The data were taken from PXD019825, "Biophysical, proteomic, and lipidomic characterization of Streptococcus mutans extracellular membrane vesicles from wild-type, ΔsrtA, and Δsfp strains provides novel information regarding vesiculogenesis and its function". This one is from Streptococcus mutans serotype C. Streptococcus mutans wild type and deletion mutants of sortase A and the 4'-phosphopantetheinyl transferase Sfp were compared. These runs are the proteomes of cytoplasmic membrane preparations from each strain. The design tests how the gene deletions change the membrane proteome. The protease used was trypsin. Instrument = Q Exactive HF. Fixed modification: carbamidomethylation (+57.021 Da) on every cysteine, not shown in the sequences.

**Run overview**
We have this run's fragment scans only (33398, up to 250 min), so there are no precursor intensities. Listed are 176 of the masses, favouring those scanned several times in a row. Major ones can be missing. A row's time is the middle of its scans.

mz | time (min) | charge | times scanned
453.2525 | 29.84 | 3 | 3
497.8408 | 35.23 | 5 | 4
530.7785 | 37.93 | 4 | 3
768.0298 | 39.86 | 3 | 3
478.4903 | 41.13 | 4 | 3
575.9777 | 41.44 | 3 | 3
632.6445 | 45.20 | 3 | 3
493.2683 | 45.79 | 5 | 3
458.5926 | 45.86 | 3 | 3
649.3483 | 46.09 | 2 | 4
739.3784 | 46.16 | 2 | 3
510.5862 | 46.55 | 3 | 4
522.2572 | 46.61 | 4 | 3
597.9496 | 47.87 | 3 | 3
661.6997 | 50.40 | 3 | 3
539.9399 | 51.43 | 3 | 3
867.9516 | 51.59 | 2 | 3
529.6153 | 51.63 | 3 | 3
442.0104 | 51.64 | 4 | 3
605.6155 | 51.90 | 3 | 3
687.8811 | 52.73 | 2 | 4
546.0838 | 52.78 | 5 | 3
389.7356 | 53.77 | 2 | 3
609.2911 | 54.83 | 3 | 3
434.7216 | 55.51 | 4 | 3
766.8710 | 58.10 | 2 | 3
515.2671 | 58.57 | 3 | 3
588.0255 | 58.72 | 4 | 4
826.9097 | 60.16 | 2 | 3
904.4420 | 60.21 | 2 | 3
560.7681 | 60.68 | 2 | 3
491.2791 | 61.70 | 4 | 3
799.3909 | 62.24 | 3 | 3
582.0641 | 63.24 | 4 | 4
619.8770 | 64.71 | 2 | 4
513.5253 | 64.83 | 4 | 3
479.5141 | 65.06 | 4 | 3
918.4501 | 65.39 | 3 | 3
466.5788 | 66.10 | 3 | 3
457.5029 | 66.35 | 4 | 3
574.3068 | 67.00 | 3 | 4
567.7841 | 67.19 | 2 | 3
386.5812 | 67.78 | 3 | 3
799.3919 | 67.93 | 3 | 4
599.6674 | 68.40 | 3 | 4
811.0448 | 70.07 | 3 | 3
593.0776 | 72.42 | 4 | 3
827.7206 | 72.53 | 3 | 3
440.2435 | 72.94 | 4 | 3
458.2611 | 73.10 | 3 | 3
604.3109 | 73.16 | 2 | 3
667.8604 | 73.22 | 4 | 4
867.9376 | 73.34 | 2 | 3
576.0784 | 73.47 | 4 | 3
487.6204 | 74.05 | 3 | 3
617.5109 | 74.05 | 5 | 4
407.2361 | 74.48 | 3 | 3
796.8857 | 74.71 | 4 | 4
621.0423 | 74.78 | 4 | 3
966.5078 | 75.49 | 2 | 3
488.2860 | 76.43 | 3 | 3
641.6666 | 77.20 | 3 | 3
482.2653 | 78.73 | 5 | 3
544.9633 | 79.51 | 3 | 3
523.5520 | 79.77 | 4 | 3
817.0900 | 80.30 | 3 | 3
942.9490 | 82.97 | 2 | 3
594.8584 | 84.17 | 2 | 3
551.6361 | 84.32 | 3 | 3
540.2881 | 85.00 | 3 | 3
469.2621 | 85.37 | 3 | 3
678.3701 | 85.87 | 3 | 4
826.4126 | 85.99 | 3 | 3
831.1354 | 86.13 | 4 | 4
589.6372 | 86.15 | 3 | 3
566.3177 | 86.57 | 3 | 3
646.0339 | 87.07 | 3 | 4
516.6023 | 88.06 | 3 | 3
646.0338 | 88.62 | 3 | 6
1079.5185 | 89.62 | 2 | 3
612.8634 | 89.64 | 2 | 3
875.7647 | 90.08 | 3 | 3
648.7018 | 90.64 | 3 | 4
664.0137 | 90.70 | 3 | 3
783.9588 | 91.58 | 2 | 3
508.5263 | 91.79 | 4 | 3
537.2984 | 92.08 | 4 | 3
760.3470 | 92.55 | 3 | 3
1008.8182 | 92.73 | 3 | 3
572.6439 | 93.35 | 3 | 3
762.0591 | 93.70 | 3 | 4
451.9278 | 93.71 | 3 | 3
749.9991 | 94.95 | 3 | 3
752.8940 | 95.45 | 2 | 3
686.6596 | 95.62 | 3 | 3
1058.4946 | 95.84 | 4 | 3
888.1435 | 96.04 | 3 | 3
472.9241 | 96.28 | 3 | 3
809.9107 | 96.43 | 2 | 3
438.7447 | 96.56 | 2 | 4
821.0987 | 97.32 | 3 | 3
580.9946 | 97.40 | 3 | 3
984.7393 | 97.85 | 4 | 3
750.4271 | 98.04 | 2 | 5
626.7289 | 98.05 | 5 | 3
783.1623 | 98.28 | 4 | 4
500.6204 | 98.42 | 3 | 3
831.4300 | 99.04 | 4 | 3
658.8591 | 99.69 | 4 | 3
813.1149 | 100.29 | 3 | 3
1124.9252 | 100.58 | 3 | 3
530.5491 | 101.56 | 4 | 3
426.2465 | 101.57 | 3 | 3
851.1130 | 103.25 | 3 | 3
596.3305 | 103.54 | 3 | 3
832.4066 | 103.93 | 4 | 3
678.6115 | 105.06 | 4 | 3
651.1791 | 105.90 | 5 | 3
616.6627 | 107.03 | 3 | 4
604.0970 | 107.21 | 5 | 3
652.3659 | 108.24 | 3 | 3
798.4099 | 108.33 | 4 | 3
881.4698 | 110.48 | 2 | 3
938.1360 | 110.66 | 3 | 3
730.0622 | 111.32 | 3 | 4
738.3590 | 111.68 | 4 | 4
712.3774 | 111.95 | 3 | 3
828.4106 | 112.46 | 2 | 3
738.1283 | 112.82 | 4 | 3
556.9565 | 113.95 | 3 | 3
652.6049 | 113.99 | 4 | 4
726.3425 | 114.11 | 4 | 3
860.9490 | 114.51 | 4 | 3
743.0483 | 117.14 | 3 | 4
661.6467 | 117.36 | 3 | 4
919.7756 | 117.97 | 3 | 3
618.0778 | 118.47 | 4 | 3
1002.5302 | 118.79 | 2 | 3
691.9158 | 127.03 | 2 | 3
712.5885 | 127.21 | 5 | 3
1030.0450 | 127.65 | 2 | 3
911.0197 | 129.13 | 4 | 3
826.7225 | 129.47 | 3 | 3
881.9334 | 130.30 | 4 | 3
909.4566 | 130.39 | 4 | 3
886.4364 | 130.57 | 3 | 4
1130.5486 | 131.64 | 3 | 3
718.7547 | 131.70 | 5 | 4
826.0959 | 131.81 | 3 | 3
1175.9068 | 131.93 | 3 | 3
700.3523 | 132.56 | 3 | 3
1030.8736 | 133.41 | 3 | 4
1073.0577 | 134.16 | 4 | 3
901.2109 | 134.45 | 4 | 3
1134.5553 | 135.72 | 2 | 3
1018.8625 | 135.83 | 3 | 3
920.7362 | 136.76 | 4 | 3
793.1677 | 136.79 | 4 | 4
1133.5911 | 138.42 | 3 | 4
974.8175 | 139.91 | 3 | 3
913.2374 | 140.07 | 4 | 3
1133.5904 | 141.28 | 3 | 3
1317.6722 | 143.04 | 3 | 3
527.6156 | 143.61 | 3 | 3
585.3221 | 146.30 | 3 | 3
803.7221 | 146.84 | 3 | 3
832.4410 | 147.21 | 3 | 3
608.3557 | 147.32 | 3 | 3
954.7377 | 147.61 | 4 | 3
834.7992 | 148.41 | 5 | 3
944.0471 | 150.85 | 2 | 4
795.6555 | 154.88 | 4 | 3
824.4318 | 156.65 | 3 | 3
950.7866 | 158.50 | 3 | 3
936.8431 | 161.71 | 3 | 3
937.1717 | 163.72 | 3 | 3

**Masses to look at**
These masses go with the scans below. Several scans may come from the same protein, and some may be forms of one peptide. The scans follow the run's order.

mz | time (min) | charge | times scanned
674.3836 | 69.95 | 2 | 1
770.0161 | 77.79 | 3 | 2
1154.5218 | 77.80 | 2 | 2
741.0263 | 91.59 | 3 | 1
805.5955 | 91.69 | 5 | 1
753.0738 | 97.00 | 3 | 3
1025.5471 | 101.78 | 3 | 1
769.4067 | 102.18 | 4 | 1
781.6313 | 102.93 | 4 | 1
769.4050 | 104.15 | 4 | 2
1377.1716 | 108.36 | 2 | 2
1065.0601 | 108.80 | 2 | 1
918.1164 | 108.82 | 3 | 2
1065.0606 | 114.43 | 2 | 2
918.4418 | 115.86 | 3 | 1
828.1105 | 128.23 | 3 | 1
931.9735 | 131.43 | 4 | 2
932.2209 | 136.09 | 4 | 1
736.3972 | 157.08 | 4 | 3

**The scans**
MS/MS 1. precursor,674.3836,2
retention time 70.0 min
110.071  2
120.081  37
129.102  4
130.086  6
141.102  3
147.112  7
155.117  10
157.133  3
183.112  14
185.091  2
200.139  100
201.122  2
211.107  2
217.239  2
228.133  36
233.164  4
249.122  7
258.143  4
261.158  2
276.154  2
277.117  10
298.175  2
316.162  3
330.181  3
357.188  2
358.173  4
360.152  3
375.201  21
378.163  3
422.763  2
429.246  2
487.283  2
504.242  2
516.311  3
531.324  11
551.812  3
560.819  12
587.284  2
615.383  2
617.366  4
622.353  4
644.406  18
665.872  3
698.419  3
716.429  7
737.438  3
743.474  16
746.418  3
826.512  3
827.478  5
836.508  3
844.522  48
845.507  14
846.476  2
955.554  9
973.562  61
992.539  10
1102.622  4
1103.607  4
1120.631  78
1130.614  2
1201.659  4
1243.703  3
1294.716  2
Putative IDs:
- NLFETVIRVEK | very high
Matched peaks: [(200.139, "a_2"), (1120.631, "y_9"), (844.522, "y_7"), (120.081, "immonium F"), (228.133, "b_2"), (375.201, "b_3"), (644.406, "y_5"), (743.474, "y_6"), (183.112, "internal TV-18"), (560.819, "y_9^2"), (531.324, "y_4"), (277.117, "internal FE"), (147.112, "y_1"), (249.122, "internal FE-28"), (130.086, "y_1-17"), (129.102, "y_1-18"), (1102.622, "y_9-18"), (1201.659, "b_10"), (358.173, "b_3-17"), (1103.607, "y_9-17"), (233.164, "internal LF-28"), (258.143, "y_2-18"), (617.366, "y_10^2"), (378.163, "internal FET"), (360.152, "internal FET-18"), (551.812, "y_9-18^2"), (826.512, "y_7-18"), (665.872, "p-17^2"), (357.188, "b_3-18"), (422.763, "y_7^2"), (276.154, "y_2"), (261.158, "internal LF"), (211.107, "b_2-17"), (201.122, "internal TV"), (504.242, "b_4"), (587.284, "b_5-18")]

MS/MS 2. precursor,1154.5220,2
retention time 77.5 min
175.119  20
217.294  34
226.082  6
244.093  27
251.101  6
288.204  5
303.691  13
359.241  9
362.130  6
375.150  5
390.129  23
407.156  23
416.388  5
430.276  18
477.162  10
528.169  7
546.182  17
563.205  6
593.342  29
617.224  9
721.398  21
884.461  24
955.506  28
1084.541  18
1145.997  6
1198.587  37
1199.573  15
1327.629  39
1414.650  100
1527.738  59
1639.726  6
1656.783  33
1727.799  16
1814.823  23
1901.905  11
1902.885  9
Putative IDs:
- QDYSSAELSENEAYQYAAIR | very high
Matched peaks: [(1414.650, "y_12"), (1527.738, "y_13"), (1327.629, "y_11"), (1198.587, "y_10"), (1656.783, "y_14"), (593.342, "y_5"), (955.506, "y_8"), (244.093, "b_2"), (884.461, "y_7"), (407.156, "b_3"), (390.129, "b_3-17"), (721.398, "y_6"), (175.119, "y_1"), (430.276, "y_4"), (1084.541, "y_9"), (1727.799, "y_15"), (1901.905, "y_17"), (477.162, "b_4-17"), (359.241, "y_3"), (251.101, "internal YS"), (1145.997, "p-17^2"), (563.205, "b_5-18"), (226.082, "b_2-18"), (375.150, "internal SSAE"), (288.204, "y_2")]

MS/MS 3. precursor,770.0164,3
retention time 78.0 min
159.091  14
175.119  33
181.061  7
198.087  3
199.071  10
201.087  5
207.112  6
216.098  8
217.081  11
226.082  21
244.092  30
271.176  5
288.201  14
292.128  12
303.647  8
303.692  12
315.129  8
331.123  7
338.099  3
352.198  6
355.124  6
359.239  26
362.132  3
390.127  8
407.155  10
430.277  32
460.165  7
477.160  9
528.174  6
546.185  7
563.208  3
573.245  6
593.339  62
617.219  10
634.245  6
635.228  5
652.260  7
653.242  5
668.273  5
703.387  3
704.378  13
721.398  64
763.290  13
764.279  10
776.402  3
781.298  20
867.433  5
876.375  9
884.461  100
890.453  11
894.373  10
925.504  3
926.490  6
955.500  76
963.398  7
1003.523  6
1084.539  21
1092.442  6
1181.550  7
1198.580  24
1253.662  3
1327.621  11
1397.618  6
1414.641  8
The same neutral mass as scan 2, in a different charge state. The peaks in common include scan 2's y_4, y_5, y_6, y_7, y_8, y_9, y_10 and y_11.
Putative IDs:
- QDYSSAELSENEAYQYAAIR | very high
Matched peaks: [(884.461, "y_7"), (955.500, "y_8"), (721.398, "y_6"), (593.339, "y_5"), (175.119, "y_1"), (430.277, "y_4"), (244.092, "b_2"), (359.239, "y_3"), (1198.580, "y_10"), (1084.539, "y_9"), (226.082, "b_2-18"), (781.298, "b_7"), (288.201, "y_2"), (763.290, "b_7-18"), (704.378, "y_6-17"), (292.128, "internal YQ"), (1327.621, "y_11"), (217.081, "internal SE"), (407.155, "b_3"), (764.279, "b_7-17"), (199.071, "internal SE-18"), (876.375, "b_8-18"), (477.160, "b_4-17"), (390.127, "b_3-17"), (315.129, "internal NEA"), (216.098, "a_2"), (963.398, "b_9-18"), (460.165, "internal SENE"), (1181.550, "y_10-17"), (652.260, "b_6"), (331.123, "internal SEN"), (634.245, "b_6-18"), (1397.618, "y_12-17"), (1092.442, "b_10-18"), (271.176, "y_2-17"), (201.087, "internal AE"), (635.228, "b_6-17"), (867.433, "y_7-17"), (563.208, "b_5-18")]

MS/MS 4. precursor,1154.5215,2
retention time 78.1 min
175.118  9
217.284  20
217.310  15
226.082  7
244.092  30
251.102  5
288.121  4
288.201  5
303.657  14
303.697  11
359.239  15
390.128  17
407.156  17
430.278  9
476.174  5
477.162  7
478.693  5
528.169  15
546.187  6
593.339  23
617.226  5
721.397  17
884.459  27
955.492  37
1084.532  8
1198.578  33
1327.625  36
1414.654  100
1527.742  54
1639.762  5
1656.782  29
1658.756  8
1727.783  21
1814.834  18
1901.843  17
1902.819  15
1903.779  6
Same precursor as scan 2. Shared peaks include that scan's y_7, y_8, y_9, y_10, y_11, y_12, y_13 and y_14.
Putative IDs:
- QDYSSAELSENEAYQYAAIR | very high
Matched peaks: [(1414.654, "y_12"), (1527.742, "y_13"), (955.492, "y_8"), (1327.625, "y_11"), (1198.578, "y_10"), (244.092, "b_2"), (1656.782, "y_14"), (884.459, "y_7"), (593.339, "y_5"), (1814.834, "y_16"), (390.128, "b_3-17"), (407.156, "b_3"), (721.397, "y_6"), (359.239, "y_3"), (175.118, "y_1"), (430.278, "y_4"), (1084.532, "y_9"), (226.082, "b_2-18"), (477.162, "b_4-17"), (1639.762, "y_14-17"), (251.102, "internal YS"), (476.174, "b_4-18"), (288.201, "y_2"), (288.121, "internal SAE")]

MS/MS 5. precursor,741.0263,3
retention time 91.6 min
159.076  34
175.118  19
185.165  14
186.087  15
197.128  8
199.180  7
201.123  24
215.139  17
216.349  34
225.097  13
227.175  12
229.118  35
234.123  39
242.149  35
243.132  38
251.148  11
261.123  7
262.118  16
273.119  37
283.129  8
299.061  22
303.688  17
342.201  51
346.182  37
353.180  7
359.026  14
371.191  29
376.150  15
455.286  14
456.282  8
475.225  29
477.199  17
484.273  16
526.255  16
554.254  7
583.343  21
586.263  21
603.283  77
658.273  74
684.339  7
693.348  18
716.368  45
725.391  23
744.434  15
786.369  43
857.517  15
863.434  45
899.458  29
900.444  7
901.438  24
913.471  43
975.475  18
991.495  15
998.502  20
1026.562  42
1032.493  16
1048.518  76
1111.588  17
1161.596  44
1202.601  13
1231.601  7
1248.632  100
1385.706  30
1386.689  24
Putative IDs:
- SANFSTDLHSLGQFIQEGNR | very high
Matched peaks: [(1248.632, "y_11"), (603.283, "y_5"), (1048.518, "y_9"), (863.434, "y_7"), (716.368, "y_6"), (1161.596, "y_10"), (234.123, "internal NF-28"), (346.182, "y_3"), (273.119, "b_3"), (229.118, "internal DL"), (242.149, "internal IQ"), (159.076, "b_2"), (371.191, "internal IQE"), (475.225, "y_4"), (201.123, "internal SL"), (901.438, "y_16^2"), (586.263, "y_5-17"), (175.118, "y_1"), (693.348, "y_12^2"), (262.118, "internal NF"), (991.495, "y_8"), (186.087, "internal AN"), (225.097, "internal HS"), (251.148, "internal LH"), (353.180, "internal IQE-18"), (684.339, "y_12-18^2"), (1231.601, "y_11-17")]

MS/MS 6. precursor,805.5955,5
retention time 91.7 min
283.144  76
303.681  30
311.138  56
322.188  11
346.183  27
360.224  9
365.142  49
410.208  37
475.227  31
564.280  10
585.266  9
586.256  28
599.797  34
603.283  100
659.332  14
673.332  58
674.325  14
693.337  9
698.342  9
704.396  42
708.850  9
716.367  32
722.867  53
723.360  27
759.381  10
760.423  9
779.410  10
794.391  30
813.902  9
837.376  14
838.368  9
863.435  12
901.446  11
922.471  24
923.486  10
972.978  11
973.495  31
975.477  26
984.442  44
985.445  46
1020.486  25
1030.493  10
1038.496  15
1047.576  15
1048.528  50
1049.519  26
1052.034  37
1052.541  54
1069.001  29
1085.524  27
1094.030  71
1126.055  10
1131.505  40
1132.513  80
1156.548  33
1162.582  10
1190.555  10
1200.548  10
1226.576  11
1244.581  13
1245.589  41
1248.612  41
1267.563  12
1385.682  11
Putative IDs:
- QLAGESEGKDQKGIYPTSANFSTDLHSLGQFIQEGNR via the M+1 peak | very low
- QLAGESEGKDQKGIYPTSAN[+0.9840]FSTDLHSLGQFIQEGNR | very low
- Q[+0.9840]LAGESEGKDQKGIYPTSANFSTDLHSLGQFIQEGNR | very low
- QLAGESEGKDQ[+0.9840]KGIYPTSANFSTDLHSLGQFIQEGNR | very low
Either deamidation, or the instrument picked a heavier isotope.
Matched peaks (best match): [(603.283, "y_5"), (1048.528, "y_9"), (1245.589, "b_35^3"), (1248.612, "y_11"), (716.367, "y_6"), (475.227, "y_4"), (973.495, "y_8-18"), (794.391, "b_15-17^2"), (586.256, "y_5-17"), (346.183, "y_3"), (863.435, "y_7"), (1385.682, "y_12"), (1226.576, "b_34^3"), (901.446, "y_16^2"), (1030.493, "y_9-18"), (585.266, "y_5-18"), (693.337, "y_12^2")]

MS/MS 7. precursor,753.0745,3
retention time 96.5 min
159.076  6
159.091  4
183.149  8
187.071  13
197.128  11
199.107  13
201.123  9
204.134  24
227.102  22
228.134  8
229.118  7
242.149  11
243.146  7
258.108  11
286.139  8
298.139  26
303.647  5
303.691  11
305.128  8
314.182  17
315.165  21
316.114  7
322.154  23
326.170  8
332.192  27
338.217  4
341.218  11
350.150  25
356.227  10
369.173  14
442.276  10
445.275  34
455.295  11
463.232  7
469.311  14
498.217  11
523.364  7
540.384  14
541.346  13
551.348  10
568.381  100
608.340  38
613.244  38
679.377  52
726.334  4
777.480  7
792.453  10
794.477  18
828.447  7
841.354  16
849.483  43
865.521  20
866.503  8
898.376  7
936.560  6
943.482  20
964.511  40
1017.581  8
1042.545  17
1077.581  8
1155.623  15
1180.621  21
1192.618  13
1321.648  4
Putative IDs:
- KNILVPEAAEDLDGLAYLQGK | very high
Matched peaks: [(568.381, "b_5"), (679.377, "y_6"), (849.483, "y_8"), (964.511, "y_9"), (608.340, "y_5"), (613.244, "internal PEAAED"), (445.275, "y_4"), (332.192, "y_3"), (298.139, "internal PEA"), (204.134, "y_2"), (227.102, "internal PE"), (315.165, "y_3-17"), (1180.621, "b_11"), (865.521, "b_8"), (794.477, "b_7"), (314.182, "y_3-18"), (469.311, "b_4"), (540.384, "a_5"), (199.107, "internal PE-28"), (1192.618, "y_11"), (498.217, "internal PEAAE"), (242.149, "internal LQ"), (197.128, "internal VP"), (341.218, "internal NIL"), (551.348, "b_5-17"), (792.453, "y_7"), (356.227, "b_3"), (201.123, "internal DL-28"), (1077.581, "y_10"), (326.170, "internal VPE"), (228.134, "internal NI"), (286.139, "internal LDG"), (316.114, "internal AED"), (243.146, "b_2"), (229.118, "internal DL"), (936.560, "b_9"), (1321.648, "y_12"), (338.217, "b_3-18")]
Another precursor seems to contribute: WYIVDATDVPLGR, charge 2, m/z 752.90; its peaks: b_2 350.150, y_4 442.276, b_3 463.232, y_5 541.346, y_9 943.482, y_10 1042.545

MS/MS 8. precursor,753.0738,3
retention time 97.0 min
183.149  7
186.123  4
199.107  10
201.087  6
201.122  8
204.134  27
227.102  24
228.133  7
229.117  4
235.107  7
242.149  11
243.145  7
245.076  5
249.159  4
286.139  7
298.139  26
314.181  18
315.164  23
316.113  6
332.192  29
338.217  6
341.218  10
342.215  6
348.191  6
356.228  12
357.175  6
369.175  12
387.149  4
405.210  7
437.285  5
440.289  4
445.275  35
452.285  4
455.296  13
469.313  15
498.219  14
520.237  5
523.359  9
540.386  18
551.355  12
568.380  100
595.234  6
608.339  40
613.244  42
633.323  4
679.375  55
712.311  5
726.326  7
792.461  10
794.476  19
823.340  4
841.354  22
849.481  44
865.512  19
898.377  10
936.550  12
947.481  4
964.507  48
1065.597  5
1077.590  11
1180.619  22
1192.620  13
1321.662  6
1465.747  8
Same precursor as scan 7. Shared peaks include scan 7's y_5, y_6, y_7, y_8, y_9, y_10, y_11 and y_12.
Putative IDs:
- KNILVPEAAEDLDGLAYLQGK | very high
Matched peaks: [(568.380, "b_5"), (679.375, "y_6"), (964.507, "y_9"), (849.481, "y_8"), (613.244, "internal PEAAED"), (608.339, "y_5"), (445.275, "y_4"), (332.192, "y_3"), (204.134, "y_2"), (298.139, "internal PEA"), (227.102, "internal PE"), (315.164, "y_3-17"), (1180.619, "b_11"), (794.476, "b_7"), (865.512, "b_8"), (540.386, "a_5"), (314.181, "y_3-18"), (469.313, "b_4"), (498.219, "internal PEAAE"), (1192.620, "y_11"), (551.355, "b_5-17"), (369.175, "internal PEAA"), (936.550, "b_9"), (356.228, "b_3"), (1077.590, "y_10"), (242.149, "internal LQ"), (341.218, "internal NIL"), (199.107, "internal PE-28"), (792.461, "y_7"), (201.122, "internal DL-28"), (1465.747, "b_14"), (286.139, "internal LDG"), (405.210, "internal YLQ"), (243.145, "b_2"), (228.133, "internal NI"), (235.107, "internal AY"), (1321.662, "y_12"), (316.113, "internal AED"), (338.217, "b_3-18"), (357.175, "internal DGLA"), (348.191, "internal LAY"), (201.087, "internal EA"), (1065.597, "b_10"), (245.076, "internal ED"), (229.117, "internal DL"), (440.289, "internal NILV"), (947.481, "y_9-17"), (387.149, "internal AAED"), (186.123, "y_2-18"), (452.285, "b_4-17")]

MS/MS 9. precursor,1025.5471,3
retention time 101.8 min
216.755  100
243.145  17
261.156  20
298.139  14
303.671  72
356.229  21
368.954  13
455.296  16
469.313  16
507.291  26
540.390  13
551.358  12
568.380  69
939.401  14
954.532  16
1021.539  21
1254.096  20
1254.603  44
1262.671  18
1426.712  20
Against scan 7, the neutral mass is about 817.42 Da heavier. Recurring here: scan 7's b_2, b_3, b_4 and b_5. Moved by the same mass: scan 7's y_2 to 1021.539 (y_9 here), y_4 to 1262.671 (y_11 here).
Putative IDs:
- KNILVPEAAEDLDGLAYLQGKDVDFVNK | high
Matched peaks: [(568.380, "b_5"), (507.291, "y_4"), (356.229, "b_3"), (1021.539, "y_9"), (261.156, "y_2"), (1262.671, "y_11"), (243.145, "b_2"), (469.313, "b_4"), (298.139, "internal PEA"), (540.390, "a_5"), (551.358, "b_5-17")]

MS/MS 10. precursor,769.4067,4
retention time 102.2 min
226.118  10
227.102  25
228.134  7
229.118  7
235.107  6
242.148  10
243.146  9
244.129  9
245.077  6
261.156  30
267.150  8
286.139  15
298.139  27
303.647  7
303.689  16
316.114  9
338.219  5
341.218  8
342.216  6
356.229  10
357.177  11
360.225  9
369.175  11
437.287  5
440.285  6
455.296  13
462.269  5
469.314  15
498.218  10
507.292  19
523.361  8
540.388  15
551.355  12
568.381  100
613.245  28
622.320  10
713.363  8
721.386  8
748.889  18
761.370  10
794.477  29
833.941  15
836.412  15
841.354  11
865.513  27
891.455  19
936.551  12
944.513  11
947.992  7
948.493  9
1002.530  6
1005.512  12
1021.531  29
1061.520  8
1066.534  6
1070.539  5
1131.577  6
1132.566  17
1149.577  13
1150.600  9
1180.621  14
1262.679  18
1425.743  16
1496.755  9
The same neutral mass as scan 9, in a different charge state and at about the same time. The peaks in common include that scan's b_2, b_3, b_4, b_5, y_2, y_4, y_9 and y_11.
Putative IDs:
- KNILVPEAAEDLDGLAYLQGKDVDFVNK | very high
Matched peaks: [(568.381, "b_5"), (261.156, "y_2"), (1021.531, "y_9"), (794.477, "b_7"), (613.245, "internal PEAAED"), (865.513, "b_8"), (298.139, "internal PEA"), (227.102, "internal PE"), (891.455, "y_16^2"), (507.292, "y_4"), (1262.679, "y_11"), (748.889, "y_13^2"), (1132.566, "y_10-17"), (1425.743, "y_12"), (286.139, "internal LDG"), (469.314, "b_4"), (833.941, "y_15^2"), (540.388, "a_5"), (836.412, "y_7"), (1180.621, "b_11"), (1149.577, "y_10"), (551.355, "b_5-17"), (936.551, "b_9"), (1005.512, "y_18^2"), (357.177, "internal DGLA"), (369.175, "internal PEAA"), (242.148, "internal LQ"), (498.218, "internal PEAAE"), (226.118, "b_2-17"), (622.320, "y_5"), (356.229, "b_3"), (244.129, "y_2-17"), (948.493, "y_17^2 13C"), (243.146, "b_2"), (1496.755, "y_13"), (360.225, "y_3"), (316.114, "internal AED"), (341.218, "internal NIL"), (721.386, "y_6"), (1061.520, "y_19-17^2"), (713.363, "y_12^2"), (947.992, "y_17^2"), (229.118, "internal DL"), (228.134, "internal NI"), (342.216, "y_3-18"), (440.285, "internal NILV"), (1131.577, "y_10-18"), (245.077, "internal ED"), (235.107, "internal AY"), (338.219, "b_3-18")]

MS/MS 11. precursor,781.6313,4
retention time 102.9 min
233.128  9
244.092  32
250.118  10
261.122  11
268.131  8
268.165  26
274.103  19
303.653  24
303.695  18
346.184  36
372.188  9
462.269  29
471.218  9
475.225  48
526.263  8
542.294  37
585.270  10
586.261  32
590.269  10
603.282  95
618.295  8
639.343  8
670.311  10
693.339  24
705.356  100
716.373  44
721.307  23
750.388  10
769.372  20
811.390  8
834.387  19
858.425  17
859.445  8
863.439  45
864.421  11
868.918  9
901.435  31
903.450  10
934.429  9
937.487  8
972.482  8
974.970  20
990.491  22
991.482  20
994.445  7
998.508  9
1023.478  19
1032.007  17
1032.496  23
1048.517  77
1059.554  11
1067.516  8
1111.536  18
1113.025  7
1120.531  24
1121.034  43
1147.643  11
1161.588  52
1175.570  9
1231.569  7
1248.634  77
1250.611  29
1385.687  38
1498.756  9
Compared with scan 5, this peptide measures about 902.44 Da heavier. The peaks in common include scan 5's y_6, y_7, y_8, y_9, y_10, y_11, y_12^2 and y_16^2. Shifted by that mass: that scan's b_3 to 1175.570 (b_11 here).
Putative IDs:
- DQKGIYPTSANFSTDLHSLGQFIQEGNR | very high
Matched peaks: [(705.356, "b_6"), (603.282, "y_5"), (1248.634, "y_11"), (1048.517, "y_9"), (1161.588, "y_10"), (475.225, "y_4"), (863.439, "y_7"), (716.373, "y_6"), (1385.687, "y_12"), (542.294, "b_5"), (346.184, "y_3"), (244.092, "b_2"), (586.261, "y_5-17"), (901.435, "y_16^2"), (462.269, "internal KGIY"), (693.339, "y_12^2"), (990.491, "b_9"), (974.970, "y_17^2"), (991.482, "y_8"), (1023.478, "y_18-17^2"), (1032.007, "y_18^2"), (261.122, "internal YP"), (903.450, "b_8"), (585.270, "y_5-18"), (233.128, "internal YP-28"), (471.218, "internal PTSAN"), (1498.756, "y_13"), (372.188, "b_3"), (1175.570, "b_11"), (972.482, "b_9-18"), (1067.516, "y_19^2")]

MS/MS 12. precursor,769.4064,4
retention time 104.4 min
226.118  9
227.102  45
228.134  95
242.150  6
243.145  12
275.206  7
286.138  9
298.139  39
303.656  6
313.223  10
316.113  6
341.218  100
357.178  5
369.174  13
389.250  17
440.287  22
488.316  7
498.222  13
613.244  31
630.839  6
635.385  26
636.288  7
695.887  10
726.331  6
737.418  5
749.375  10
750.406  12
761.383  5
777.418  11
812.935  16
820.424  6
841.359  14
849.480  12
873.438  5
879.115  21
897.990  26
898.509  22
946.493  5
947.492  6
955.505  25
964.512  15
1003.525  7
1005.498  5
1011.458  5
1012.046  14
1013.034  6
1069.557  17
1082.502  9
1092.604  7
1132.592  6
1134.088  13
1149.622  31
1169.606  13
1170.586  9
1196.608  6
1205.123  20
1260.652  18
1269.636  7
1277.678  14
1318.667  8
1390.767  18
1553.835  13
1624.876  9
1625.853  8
Putative IDs:
- NILVPEAAEDLDGLAYLQGKDVDFVNKK | very high
Matched peaks: [(341.218, "b_3"), (228.134, "b_2"), (227.102, "internal PE"), (298.139, "internal PEA"), (613.244, "internal PEAAED"), (1149.622, "y_10"), (635.385, "y_5"), (897.990, "y_16^2"), (955.505, "y_17^2"), (440.287, "b_4"), (879.115, "y_24^3"), (1205.123, "y_22^2"), (1260.652, "y_11-17"), (1390.767, "y_12"), (389.250, "y_3"), (1069.557, "y_19^2"), (812.935, "y_14^2"), (964.512, "y_8"), (1012.046, "y_18^2"), (1277.678, "y_11"), (1553.835, "y_13"), (498.222, "internal PEAAE"), (369.174, "internal PEAA"), (1134.088, "y_20^2"), (1169.606, "y_21^2"), (849.480, "y_7"), (243.145, "internal NK"), (750.406, "y_6"), (777.418, "y_13^2"), (313.223, "a_3"), (695.887, "y_12^2"), (286.138, "internal LDG"), (1624.876, "y_14"), (1003.525, "y_18-17^2"), (275.206, "y_2"), (1269.636, "y_23^2"), (1092.604, "y_9"), (488.316, "y_4"), (1196.608, "y_22-17^2"), (630.839, "y_11-17^2"), (947.492, "y_8-17"), (316.113, "internal AED"), (1132.592, "y_10-17"), (242.150, "internal LQ"), (946.493, "y_8-18"), (357.178, "internal DGLA"), (737.418, "b_7")]

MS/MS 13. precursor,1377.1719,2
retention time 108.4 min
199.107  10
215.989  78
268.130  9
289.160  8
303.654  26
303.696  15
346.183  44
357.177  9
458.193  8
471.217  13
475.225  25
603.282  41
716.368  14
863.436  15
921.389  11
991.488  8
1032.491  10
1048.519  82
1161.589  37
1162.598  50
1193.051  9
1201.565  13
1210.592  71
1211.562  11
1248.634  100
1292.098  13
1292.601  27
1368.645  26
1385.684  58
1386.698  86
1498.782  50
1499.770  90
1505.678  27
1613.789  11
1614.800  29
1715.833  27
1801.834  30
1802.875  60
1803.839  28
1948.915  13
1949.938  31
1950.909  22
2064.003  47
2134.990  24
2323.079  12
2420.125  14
Putative IDs: unidentified

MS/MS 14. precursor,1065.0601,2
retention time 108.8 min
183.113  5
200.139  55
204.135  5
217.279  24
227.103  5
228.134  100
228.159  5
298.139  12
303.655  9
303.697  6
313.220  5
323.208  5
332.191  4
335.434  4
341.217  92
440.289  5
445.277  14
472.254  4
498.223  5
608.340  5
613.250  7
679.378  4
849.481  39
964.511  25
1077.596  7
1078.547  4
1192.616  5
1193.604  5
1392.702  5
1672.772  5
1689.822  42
Against scan 8, this peptide measures about 128.09 Da lighter. The peaks in common include that scan's y_3, y_4, y_5, y_6, y_8, y_9, y_10 and y_11. Moved by the same mass: scan 8's b_3 to 228.134 (b_2 here), b_4 to 341.217 (b_3 here), b_5 to 440.289 (b_4 here).
Putative IDs:
- NILVPEAAEDLDGLAYLQGK | very high
Matched peaks: [(228.134, "b_2"), (341.217, "b_3"), (200.139, "a_2"), (1689.822, "y_16"), (849.481, "y_8"), (964.511, "y_9"), (445.277, "y_4"), (298.139, "internal PEA"), (1077.596, "y_10"), (613.250, "internal PEAAED"), (440.289, "b_4"), (313.220, "a_3"), (204.135, "y_2"), (608.340, "y_5"), (1192.616, "y_11"), (227.103, "internal PE"), (1392.702, "y_13"), (498.223, "internal PEAAE"), (323.208, "b_3-18"), (679.378, "y_6"), (332.191, "y_3")]

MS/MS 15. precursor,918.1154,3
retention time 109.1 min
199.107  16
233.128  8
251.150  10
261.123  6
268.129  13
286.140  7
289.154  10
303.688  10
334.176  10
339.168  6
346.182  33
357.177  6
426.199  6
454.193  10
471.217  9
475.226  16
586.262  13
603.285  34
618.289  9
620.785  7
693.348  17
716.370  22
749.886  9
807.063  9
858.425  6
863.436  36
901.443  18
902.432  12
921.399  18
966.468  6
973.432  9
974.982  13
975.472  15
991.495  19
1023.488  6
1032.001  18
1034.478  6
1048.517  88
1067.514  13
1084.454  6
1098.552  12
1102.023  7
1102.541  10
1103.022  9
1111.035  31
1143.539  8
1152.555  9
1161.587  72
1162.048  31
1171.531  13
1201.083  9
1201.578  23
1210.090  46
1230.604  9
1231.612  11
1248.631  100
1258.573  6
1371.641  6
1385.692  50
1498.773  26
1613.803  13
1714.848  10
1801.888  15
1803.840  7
Compared with scan 11, this peptide measures about 371.17 Da lighter. Recurring here: scan 11's y_11, y_12, y_12^2, y_13, y_16^2, y_17^2, y_18^2 and y_19^2. Moved by the same mass: scan 11's b_6 to 334.176 (b_3 here).
Putative IDs:
- GIYPTSANFSTDLHSLGQFIQEGNR | very high
Matched peaks: [(1248.631, "y_11"), (1048.517, "y_9"), (1385.692, "y_12"), (1210.090, "y_22^2"), (863.436, "y_7"), (603.285, "y_5"), (346.182, "y_3"), (1111.035, "y_20^2"), (1498.773, "y_13"), (1201.578, "y_22-17^2"), (716.370, "y_6"), (991.495, "y_8"), (901.443, "y_16^2"), (1032.001, "y_18^2"), (693.348, "y_12^2"), (199.107, "internal PT"), (475.226, "y_4"), (1801.888, "y_16"), (1613.803, "y_14"), (268.129, "internal PTS-18"), (586.262, "y_5-17"), (974.982, "y_17^2"), (1067.514, "y_19^2"), (1231.612, "y_11-17"), (334.176, "b_3"), (1714.848, "y_15"), (251.150, "internal LH"), (1201.083, "y_22-18^2"), (1152.555, "y_21-18^2"), (749.886, "y_13^2"), (471.217, "internal PTSAN"), (807.063, "y_22^3"), (618.289, "internal PTSANF"), (233.128, "internal YP-28"), (286.140, "internal PTS"), (1102.023, "y_20-18^2"), (1023.488, "y_18-17^2"), (261.123, "internal YP"), (966.468, "y_17-17^2"), (357.177, "internal PTSA")]

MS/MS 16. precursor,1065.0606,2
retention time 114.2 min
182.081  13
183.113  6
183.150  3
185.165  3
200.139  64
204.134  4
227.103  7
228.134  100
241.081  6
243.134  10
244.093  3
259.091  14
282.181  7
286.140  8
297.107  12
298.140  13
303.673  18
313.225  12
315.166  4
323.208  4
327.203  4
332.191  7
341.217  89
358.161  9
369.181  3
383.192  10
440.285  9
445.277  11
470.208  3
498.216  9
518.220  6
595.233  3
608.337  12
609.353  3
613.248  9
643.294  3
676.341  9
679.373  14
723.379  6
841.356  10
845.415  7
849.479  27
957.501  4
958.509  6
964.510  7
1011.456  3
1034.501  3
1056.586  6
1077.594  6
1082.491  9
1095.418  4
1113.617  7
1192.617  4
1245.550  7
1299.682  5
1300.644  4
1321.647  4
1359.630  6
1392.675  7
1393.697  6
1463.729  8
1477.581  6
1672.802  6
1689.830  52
The same precursor as scan 14, but 5 min later. The peaks in common include scan 14's y_4, y_5, y_6, y_8, y_9, y_10, y_11 and y_16.
Putative IDs:
- NILVPEAAEDLDGLAYLQGK | very high
Matched peaks: [(228.134, "b_2"), (341.217, "b_3"), (200.139, "a_2"), (1689.830, "y_16"), (849.479, "y_8"), (679.373, "y_6"), (298.140, "internal PEA"), (608.337, "y_5"), (313.225, "a_3"), (445.277, "y_4"), (358.161, "internal EDL"), (613.248, "internal PEAAED"), (440.285, "b_4"), (498.216, "internal PEAAE"), (1463.729, "y_14"), (286.140, "internal LDG"), (332.191, "y_3"), (227.103, "internal PE"), (964.510, "y_9"), (845.415, "y_16^2"), (1672.802, "y_16-17"), (1077.594, "y_10"), (204.134, "y_2"), (323.208, "b_3-18"), (1321.647, "y_12"), (1192.617, "y_11"), (315.166, "y_3-17"), (1034.501, "b_10-18")]

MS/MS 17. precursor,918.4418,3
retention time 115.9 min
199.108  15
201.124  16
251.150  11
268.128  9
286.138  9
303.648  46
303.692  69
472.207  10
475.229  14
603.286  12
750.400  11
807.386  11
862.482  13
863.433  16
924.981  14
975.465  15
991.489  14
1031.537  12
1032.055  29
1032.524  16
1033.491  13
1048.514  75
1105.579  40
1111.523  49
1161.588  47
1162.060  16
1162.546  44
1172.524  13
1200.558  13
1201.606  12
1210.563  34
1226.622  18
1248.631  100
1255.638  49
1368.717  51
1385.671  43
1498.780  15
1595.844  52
Putative IDs:
- GIYPTSAN[+0.9840]FSTDLHSLGQFIQEGNR | low
Matched peaks: [(1248.631, "y_11"), (1048.514, "y_9"), (1111.523, "y_20^2"), (1161.588, "y_10"), (1385.671, "y_12"), (1210.563, "y_22^2"), (1162.060, "y_21^2"), (201.124, "internal SL"), (863.433, "y_7"), (1498.780, "y_13"), (199.108, "internal PT"), (475.229, "y_4"), (991.489, "y_8"), (603.286, "y_5"), (807.386, "y_22^3"), (251.150, "internal LH"), (268.128, "internal PTS-18"), (286.138, "internal PTS")]

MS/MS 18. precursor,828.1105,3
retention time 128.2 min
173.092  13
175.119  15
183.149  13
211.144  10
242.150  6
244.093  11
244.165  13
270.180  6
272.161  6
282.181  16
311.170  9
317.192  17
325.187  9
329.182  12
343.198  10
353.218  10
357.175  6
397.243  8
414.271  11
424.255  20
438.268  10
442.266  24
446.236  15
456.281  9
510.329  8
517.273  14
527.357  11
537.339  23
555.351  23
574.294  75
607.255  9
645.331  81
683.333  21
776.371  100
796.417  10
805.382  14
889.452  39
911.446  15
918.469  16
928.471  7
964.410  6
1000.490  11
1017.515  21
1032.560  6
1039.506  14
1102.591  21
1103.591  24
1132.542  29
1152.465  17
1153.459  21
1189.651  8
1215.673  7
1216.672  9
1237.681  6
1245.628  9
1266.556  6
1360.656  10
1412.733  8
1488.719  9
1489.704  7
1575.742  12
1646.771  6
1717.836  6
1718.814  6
Putative IDs:
- TAVGLLPIAASGADLDQLMAGAEAAR | high
Matched peaks: [(776.371, "y_8"), (645.331, "y_7"), (574.294, "y_6"), (889.452, "y_9"), (1132.542, "y_11"), (442.266, "b_5"), (537.339, "b_6-18"), (555.351, "b_6"), (1017.515, "y_10"), (424.255, "b_5-18"), (317.192, "y_3"), (282.181, "internal PIA"), (446.236, "y_4"), (175.119, "y_1"), (517.273, "y_5"), (183.149, "internal LP-28"), (173.092, "b_2"), (244.165, "a_3"), (1575.742, "y_16"), (329.182, "b_4"), (414.271, "a_5"), (527.357, "a_6"), (244.093, "internal DQ"), (1000.490, "y_10-17"), (1360.656, "y_13"), (211.144, "internal LP"), (353.218, "internal PIAA"), (343.198, "internal IAAS"), (1245.628, "y_12"), (1488.719, "y_15"), (311.170, "b_4-18"), (1237.681, "b_14"), (272.161, "b_3"), (1646.771, "y_17"), (270.180, "internal VGL"), (242.150, "internal QL"), (357.175, "internal LDQ")]

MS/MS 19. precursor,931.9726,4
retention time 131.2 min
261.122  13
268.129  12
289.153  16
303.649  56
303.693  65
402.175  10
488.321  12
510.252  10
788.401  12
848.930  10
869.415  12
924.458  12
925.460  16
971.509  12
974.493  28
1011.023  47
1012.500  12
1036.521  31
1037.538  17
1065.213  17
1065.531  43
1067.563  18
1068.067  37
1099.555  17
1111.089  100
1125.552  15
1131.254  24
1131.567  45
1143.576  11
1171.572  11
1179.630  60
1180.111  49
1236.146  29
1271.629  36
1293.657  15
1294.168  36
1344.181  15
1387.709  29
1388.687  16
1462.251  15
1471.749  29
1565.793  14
Against scan 15, this peptide measures about 972.54 Da heavier. Moved by the same mass, divided by the ion's charge: that scan's y_12^2 to 1179.630 (y_20^2 here), y_13^2 to 1236.146 (y_21^2 here), y_16^2 to 1387.709 (y_24^2 here), y_22^3 to 1131.254 (y_30^3 here).
Putative IDs:
- GIYPTSANFSTDLHSLGQFIQEGNRNLFETVIR | high
Matched peaks: [(1111.089, "y_19^2"), (1179.630, "y_20^2"), (1011.023, "y_17^2"), (1068.067, "y_18^2 13C"), (1294.168, "y_22^2 13C"), (1236.146, "y_21^2"), (1387.709, "y_24^2"), (974.493, "y_25^3"), (1131.254, "y_30^3"), (1067.563, "y_18^2"), (1065.213, "y_28^3"), (925.460, "y_24^3"), (1344.181, "y_23^2"), (1293.657, "y_22^2"), (788.401, "y_13^2"), (488.321, "y_4"), (1012.500, "y_26^3")]

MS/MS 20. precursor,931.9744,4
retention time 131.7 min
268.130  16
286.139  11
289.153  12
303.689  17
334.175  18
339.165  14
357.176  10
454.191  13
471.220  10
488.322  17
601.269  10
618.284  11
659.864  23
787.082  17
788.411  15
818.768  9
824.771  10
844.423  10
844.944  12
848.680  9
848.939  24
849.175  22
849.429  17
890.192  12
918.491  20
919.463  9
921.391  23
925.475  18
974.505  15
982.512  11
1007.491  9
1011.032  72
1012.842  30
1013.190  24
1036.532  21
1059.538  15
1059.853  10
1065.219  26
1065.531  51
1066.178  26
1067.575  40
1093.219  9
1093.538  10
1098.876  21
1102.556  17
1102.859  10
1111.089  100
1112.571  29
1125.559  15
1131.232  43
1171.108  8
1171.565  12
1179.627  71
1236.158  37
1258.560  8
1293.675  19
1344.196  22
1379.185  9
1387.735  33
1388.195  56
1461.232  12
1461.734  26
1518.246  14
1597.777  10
The same precursor as scan 19. Shared peaks include scan 19's y_21^2, y_22^2, y_23^2, y_24^2, y_24^3, y_25^3, y_28^3 and y_30^3.
Putative IDs:
- GIYPTSANFSTDLHSLGQFIQEGNRNLFETVIR | very high
Matched peaks: [(1111.089, "y_19^2"), (1011.032, "y_17^2"), (1179.627, "y_20^2"), (1131.232, "y_30^3"), (1067.575, "y_18^2"), (1236.158, "y_21^2"), (1387.735, "y_24^2"), (1065.219, "y_28^3"), (1461.734, "y_25^2 13C"), (659.864, "y_11^2"), (1344.196, "y_23^2"), (1098.876, "y_29^3"), (918.491, "y_15^2"), (1293.675, "y_22^2"), (925.475, "y_24^3"), (334.175, "b_3"), (1102.556, "y_19-17^2"), (488.322, "y_4"), (268.130, "internal PTS-18"), (788.411, "y_13^2"), (974.505, "y_25^3"), (1518.246, "y_26^2"), (1461.232, "y_25^2"), (844.944, "y_14^2"), (982.512, "y_16^2"), (286.139, "internal PTS"), (618.284, "internal PTSANF"), (471.220, "internal PTSAN"), (357.176, "internal PTSA"), (848.680, "y_30^4"), (1379.185, "y_24-17^2"), (1171.108, "y_20-17^2")]

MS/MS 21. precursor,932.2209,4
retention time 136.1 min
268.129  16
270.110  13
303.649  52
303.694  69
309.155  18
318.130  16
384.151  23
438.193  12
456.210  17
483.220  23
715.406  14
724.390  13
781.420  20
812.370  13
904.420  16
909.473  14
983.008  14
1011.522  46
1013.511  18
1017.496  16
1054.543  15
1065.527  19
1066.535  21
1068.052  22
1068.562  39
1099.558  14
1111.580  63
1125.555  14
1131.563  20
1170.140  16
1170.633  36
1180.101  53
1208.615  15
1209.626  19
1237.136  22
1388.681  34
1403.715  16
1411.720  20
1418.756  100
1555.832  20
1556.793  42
Putative IDs:
- GIYPTSANFSTDLHSLGQFIQ[+0.9840]EGNRNLFETVIR | very low
- GIYPTSANFSTDLHSLGQ[+0.9840]FIQEGNRNLFETVIR | very low
- GIYPTSANFSTDLHSLGQFIQEGNRN[+0.9840]LFETVIR | very low
- GIYPTSANFSTDLHSLGQFIQEGN[+0.9840]RNLFETVIR | very low
The doubt is over which residue is modified.
Matched peaks (best match): [(1111.580, "y_19^2"), (1180.101, "y_20^2"), (1011.522, "y_17^2"), (1068.562, "y_18^2 13C"), (1068.052, "y_18^2"), (1066.535, "b_20-18^2"), (1131.563, "y_30^3"), (1065.527, "y_28^3"), (983.008, "y_16^2"), (724.390, "y_12^2")]

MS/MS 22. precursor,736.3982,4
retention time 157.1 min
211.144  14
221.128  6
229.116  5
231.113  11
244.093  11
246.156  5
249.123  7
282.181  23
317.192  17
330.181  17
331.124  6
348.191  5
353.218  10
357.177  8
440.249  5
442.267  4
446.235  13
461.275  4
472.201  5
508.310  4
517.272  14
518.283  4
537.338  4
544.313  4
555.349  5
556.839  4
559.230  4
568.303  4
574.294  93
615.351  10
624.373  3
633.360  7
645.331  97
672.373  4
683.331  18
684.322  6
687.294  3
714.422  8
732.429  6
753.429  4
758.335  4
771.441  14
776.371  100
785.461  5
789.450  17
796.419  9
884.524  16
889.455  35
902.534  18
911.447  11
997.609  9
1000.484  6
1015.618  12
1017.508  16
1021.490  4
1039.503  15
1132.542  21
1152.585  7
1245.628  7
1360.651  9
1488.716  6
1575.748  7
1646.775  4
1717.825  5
Compared with scan 18, the neutral mass is about 460.25 Da heavier. Recurring here: that scan's y_9, y_10, y_11, y_12, y_13, y_15, y_16 and y_17. Moved by the same mass: that scan's b_2 to 633.360 (b_6 here), b_3 to 732.429 (b_7 here), b_4 to 789.450 (b_8 here), b_5 to 902.534 (b_9 here), b_6 to 1015.618 (b_10 here).
Putative IDs:
- FTVLTAVGLLPIAASGADLDQLMAGAEAAR | very high
Matched peaks: [(776.371, "y_8"), (645.331, "y_7"), (574.294, "y_6"), (889.455, "y_9"), (282.181, "internal PIA"), (1132.542, "y_11"), (902.534, "b_9"), (789.450, "b_8"), (317.192, "y_3"), (330.181, "b_3-18"), (884.524, "b_9-18"), (1017.508, "y_10"), (211.144, "internal LP"), (771.441, "b_8-18"), (517.272, "y_5"), (446.235, "y_4"), (1015.618, "b_10"), (244.093, "internal DQ"), (231.113, "b_2-18"), (353.218, "internal PIAA"), (615.351, "b_6-18"), (997.609, "b_10-18"), (1360.651, "y_13"), (357.177, "internal LDQ"), (714.422, "b_7-18"), (1245.628, "y_12"), (633.360, "b_6"), (1575.748, "y_16"), (249.123, "b_2"), (1000.484, "y_10-17"), (1488.716, "y_15"), (331.124, "internal SGAD"), (221.128, "a_2"), (732.429, "b_7"), (348.191, "b_3"), (229.116, "internal DL"), (246.156, "y_2"), (440.249, "internal PIAAS"), (1717.825, "y_18"), (472.201, "internal DLDQ"), (544.313, "b_5-18"), (461.275, "b_4"), (1646.775, "y_17")]

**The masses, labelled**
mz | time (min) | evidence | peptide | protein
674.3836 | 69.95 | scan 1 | NLFETVIRVEK | pgi
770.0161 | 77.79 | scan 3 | QDYSSAELSENEAYQYAAIR | pgi
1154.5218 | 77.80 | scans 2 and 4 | QDYSSAELSENEAYQYAAIR | pgi
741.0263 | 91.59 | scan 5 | SANFSTDLHSLGQFIQEGNR | pgi
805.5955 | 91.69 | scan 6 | QLAGESEGKDQKGIYPTSANFSTDLHSLGQFIQEGNR via the M+1 peak (uncertain) | pgi
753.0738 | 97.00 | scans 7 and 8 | KNILVPEAAEDLDGLAYLQGK | pgi
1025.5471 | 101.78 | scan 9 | KNILVPEAAEDLDGLAYLQGKDVDFVNK | pgi
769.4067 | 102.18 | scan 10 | KNILVPEAAEDLDGLAYLQGKDVDFVNK | pgi
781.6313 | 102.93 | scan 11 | DQKGIYPTSANFSTDLHSLGQFIQEGNR | pgi
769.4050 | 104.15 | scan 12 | NILVPEAAEDLDGLAYLQGKDVDFVNKK | pgi
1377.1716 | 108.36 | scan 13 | no label | -
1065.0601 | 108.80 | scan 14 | NILVPEAAEDLDGLAYLQGK | pgi
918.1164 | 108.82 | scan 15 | GIYPTSANFSTDLHSLGQFIQEGNR | pgi
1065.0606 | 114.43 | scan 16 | NILVPEAAEDLDGLAYLQGK | pgi
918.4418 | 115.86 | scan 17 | GIYPTSAN[+0.9840]FSTDLHSLGQFIQEGNR (only a guess) | pgi, if the peptide is right
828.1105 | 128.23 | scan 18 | TAVGLLPIAASGADLDQLMAGAEAAR | pgi
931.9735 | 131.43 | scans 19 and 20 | GIYPTSANFSTDLHSLGQFIQEGNRNLFETVIR | pgi
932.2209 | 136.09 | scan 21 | GIYPTSANFSTDLHSLGQFIQ[+0.9840]EGNRNLFETVIR (site uncertain) | pgi
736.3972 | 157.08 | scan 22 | FTVLTAVGLLPIAASGADLDQLMAGAEAAR | pgi

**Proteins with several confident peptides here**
- Scans 1, 2, 3, 4, 5, 6, 7, 8, 9, 10, 11, 12, 14, 15, 16, 18, 19, 20, 21 and 22: 13 peptides of Glucose-6-phosphate isomerase (pgi, Q9X670). These scans cover residues 209-258, 287-334 and 337-365 of its 449 residues. Scan 17 may belong here too.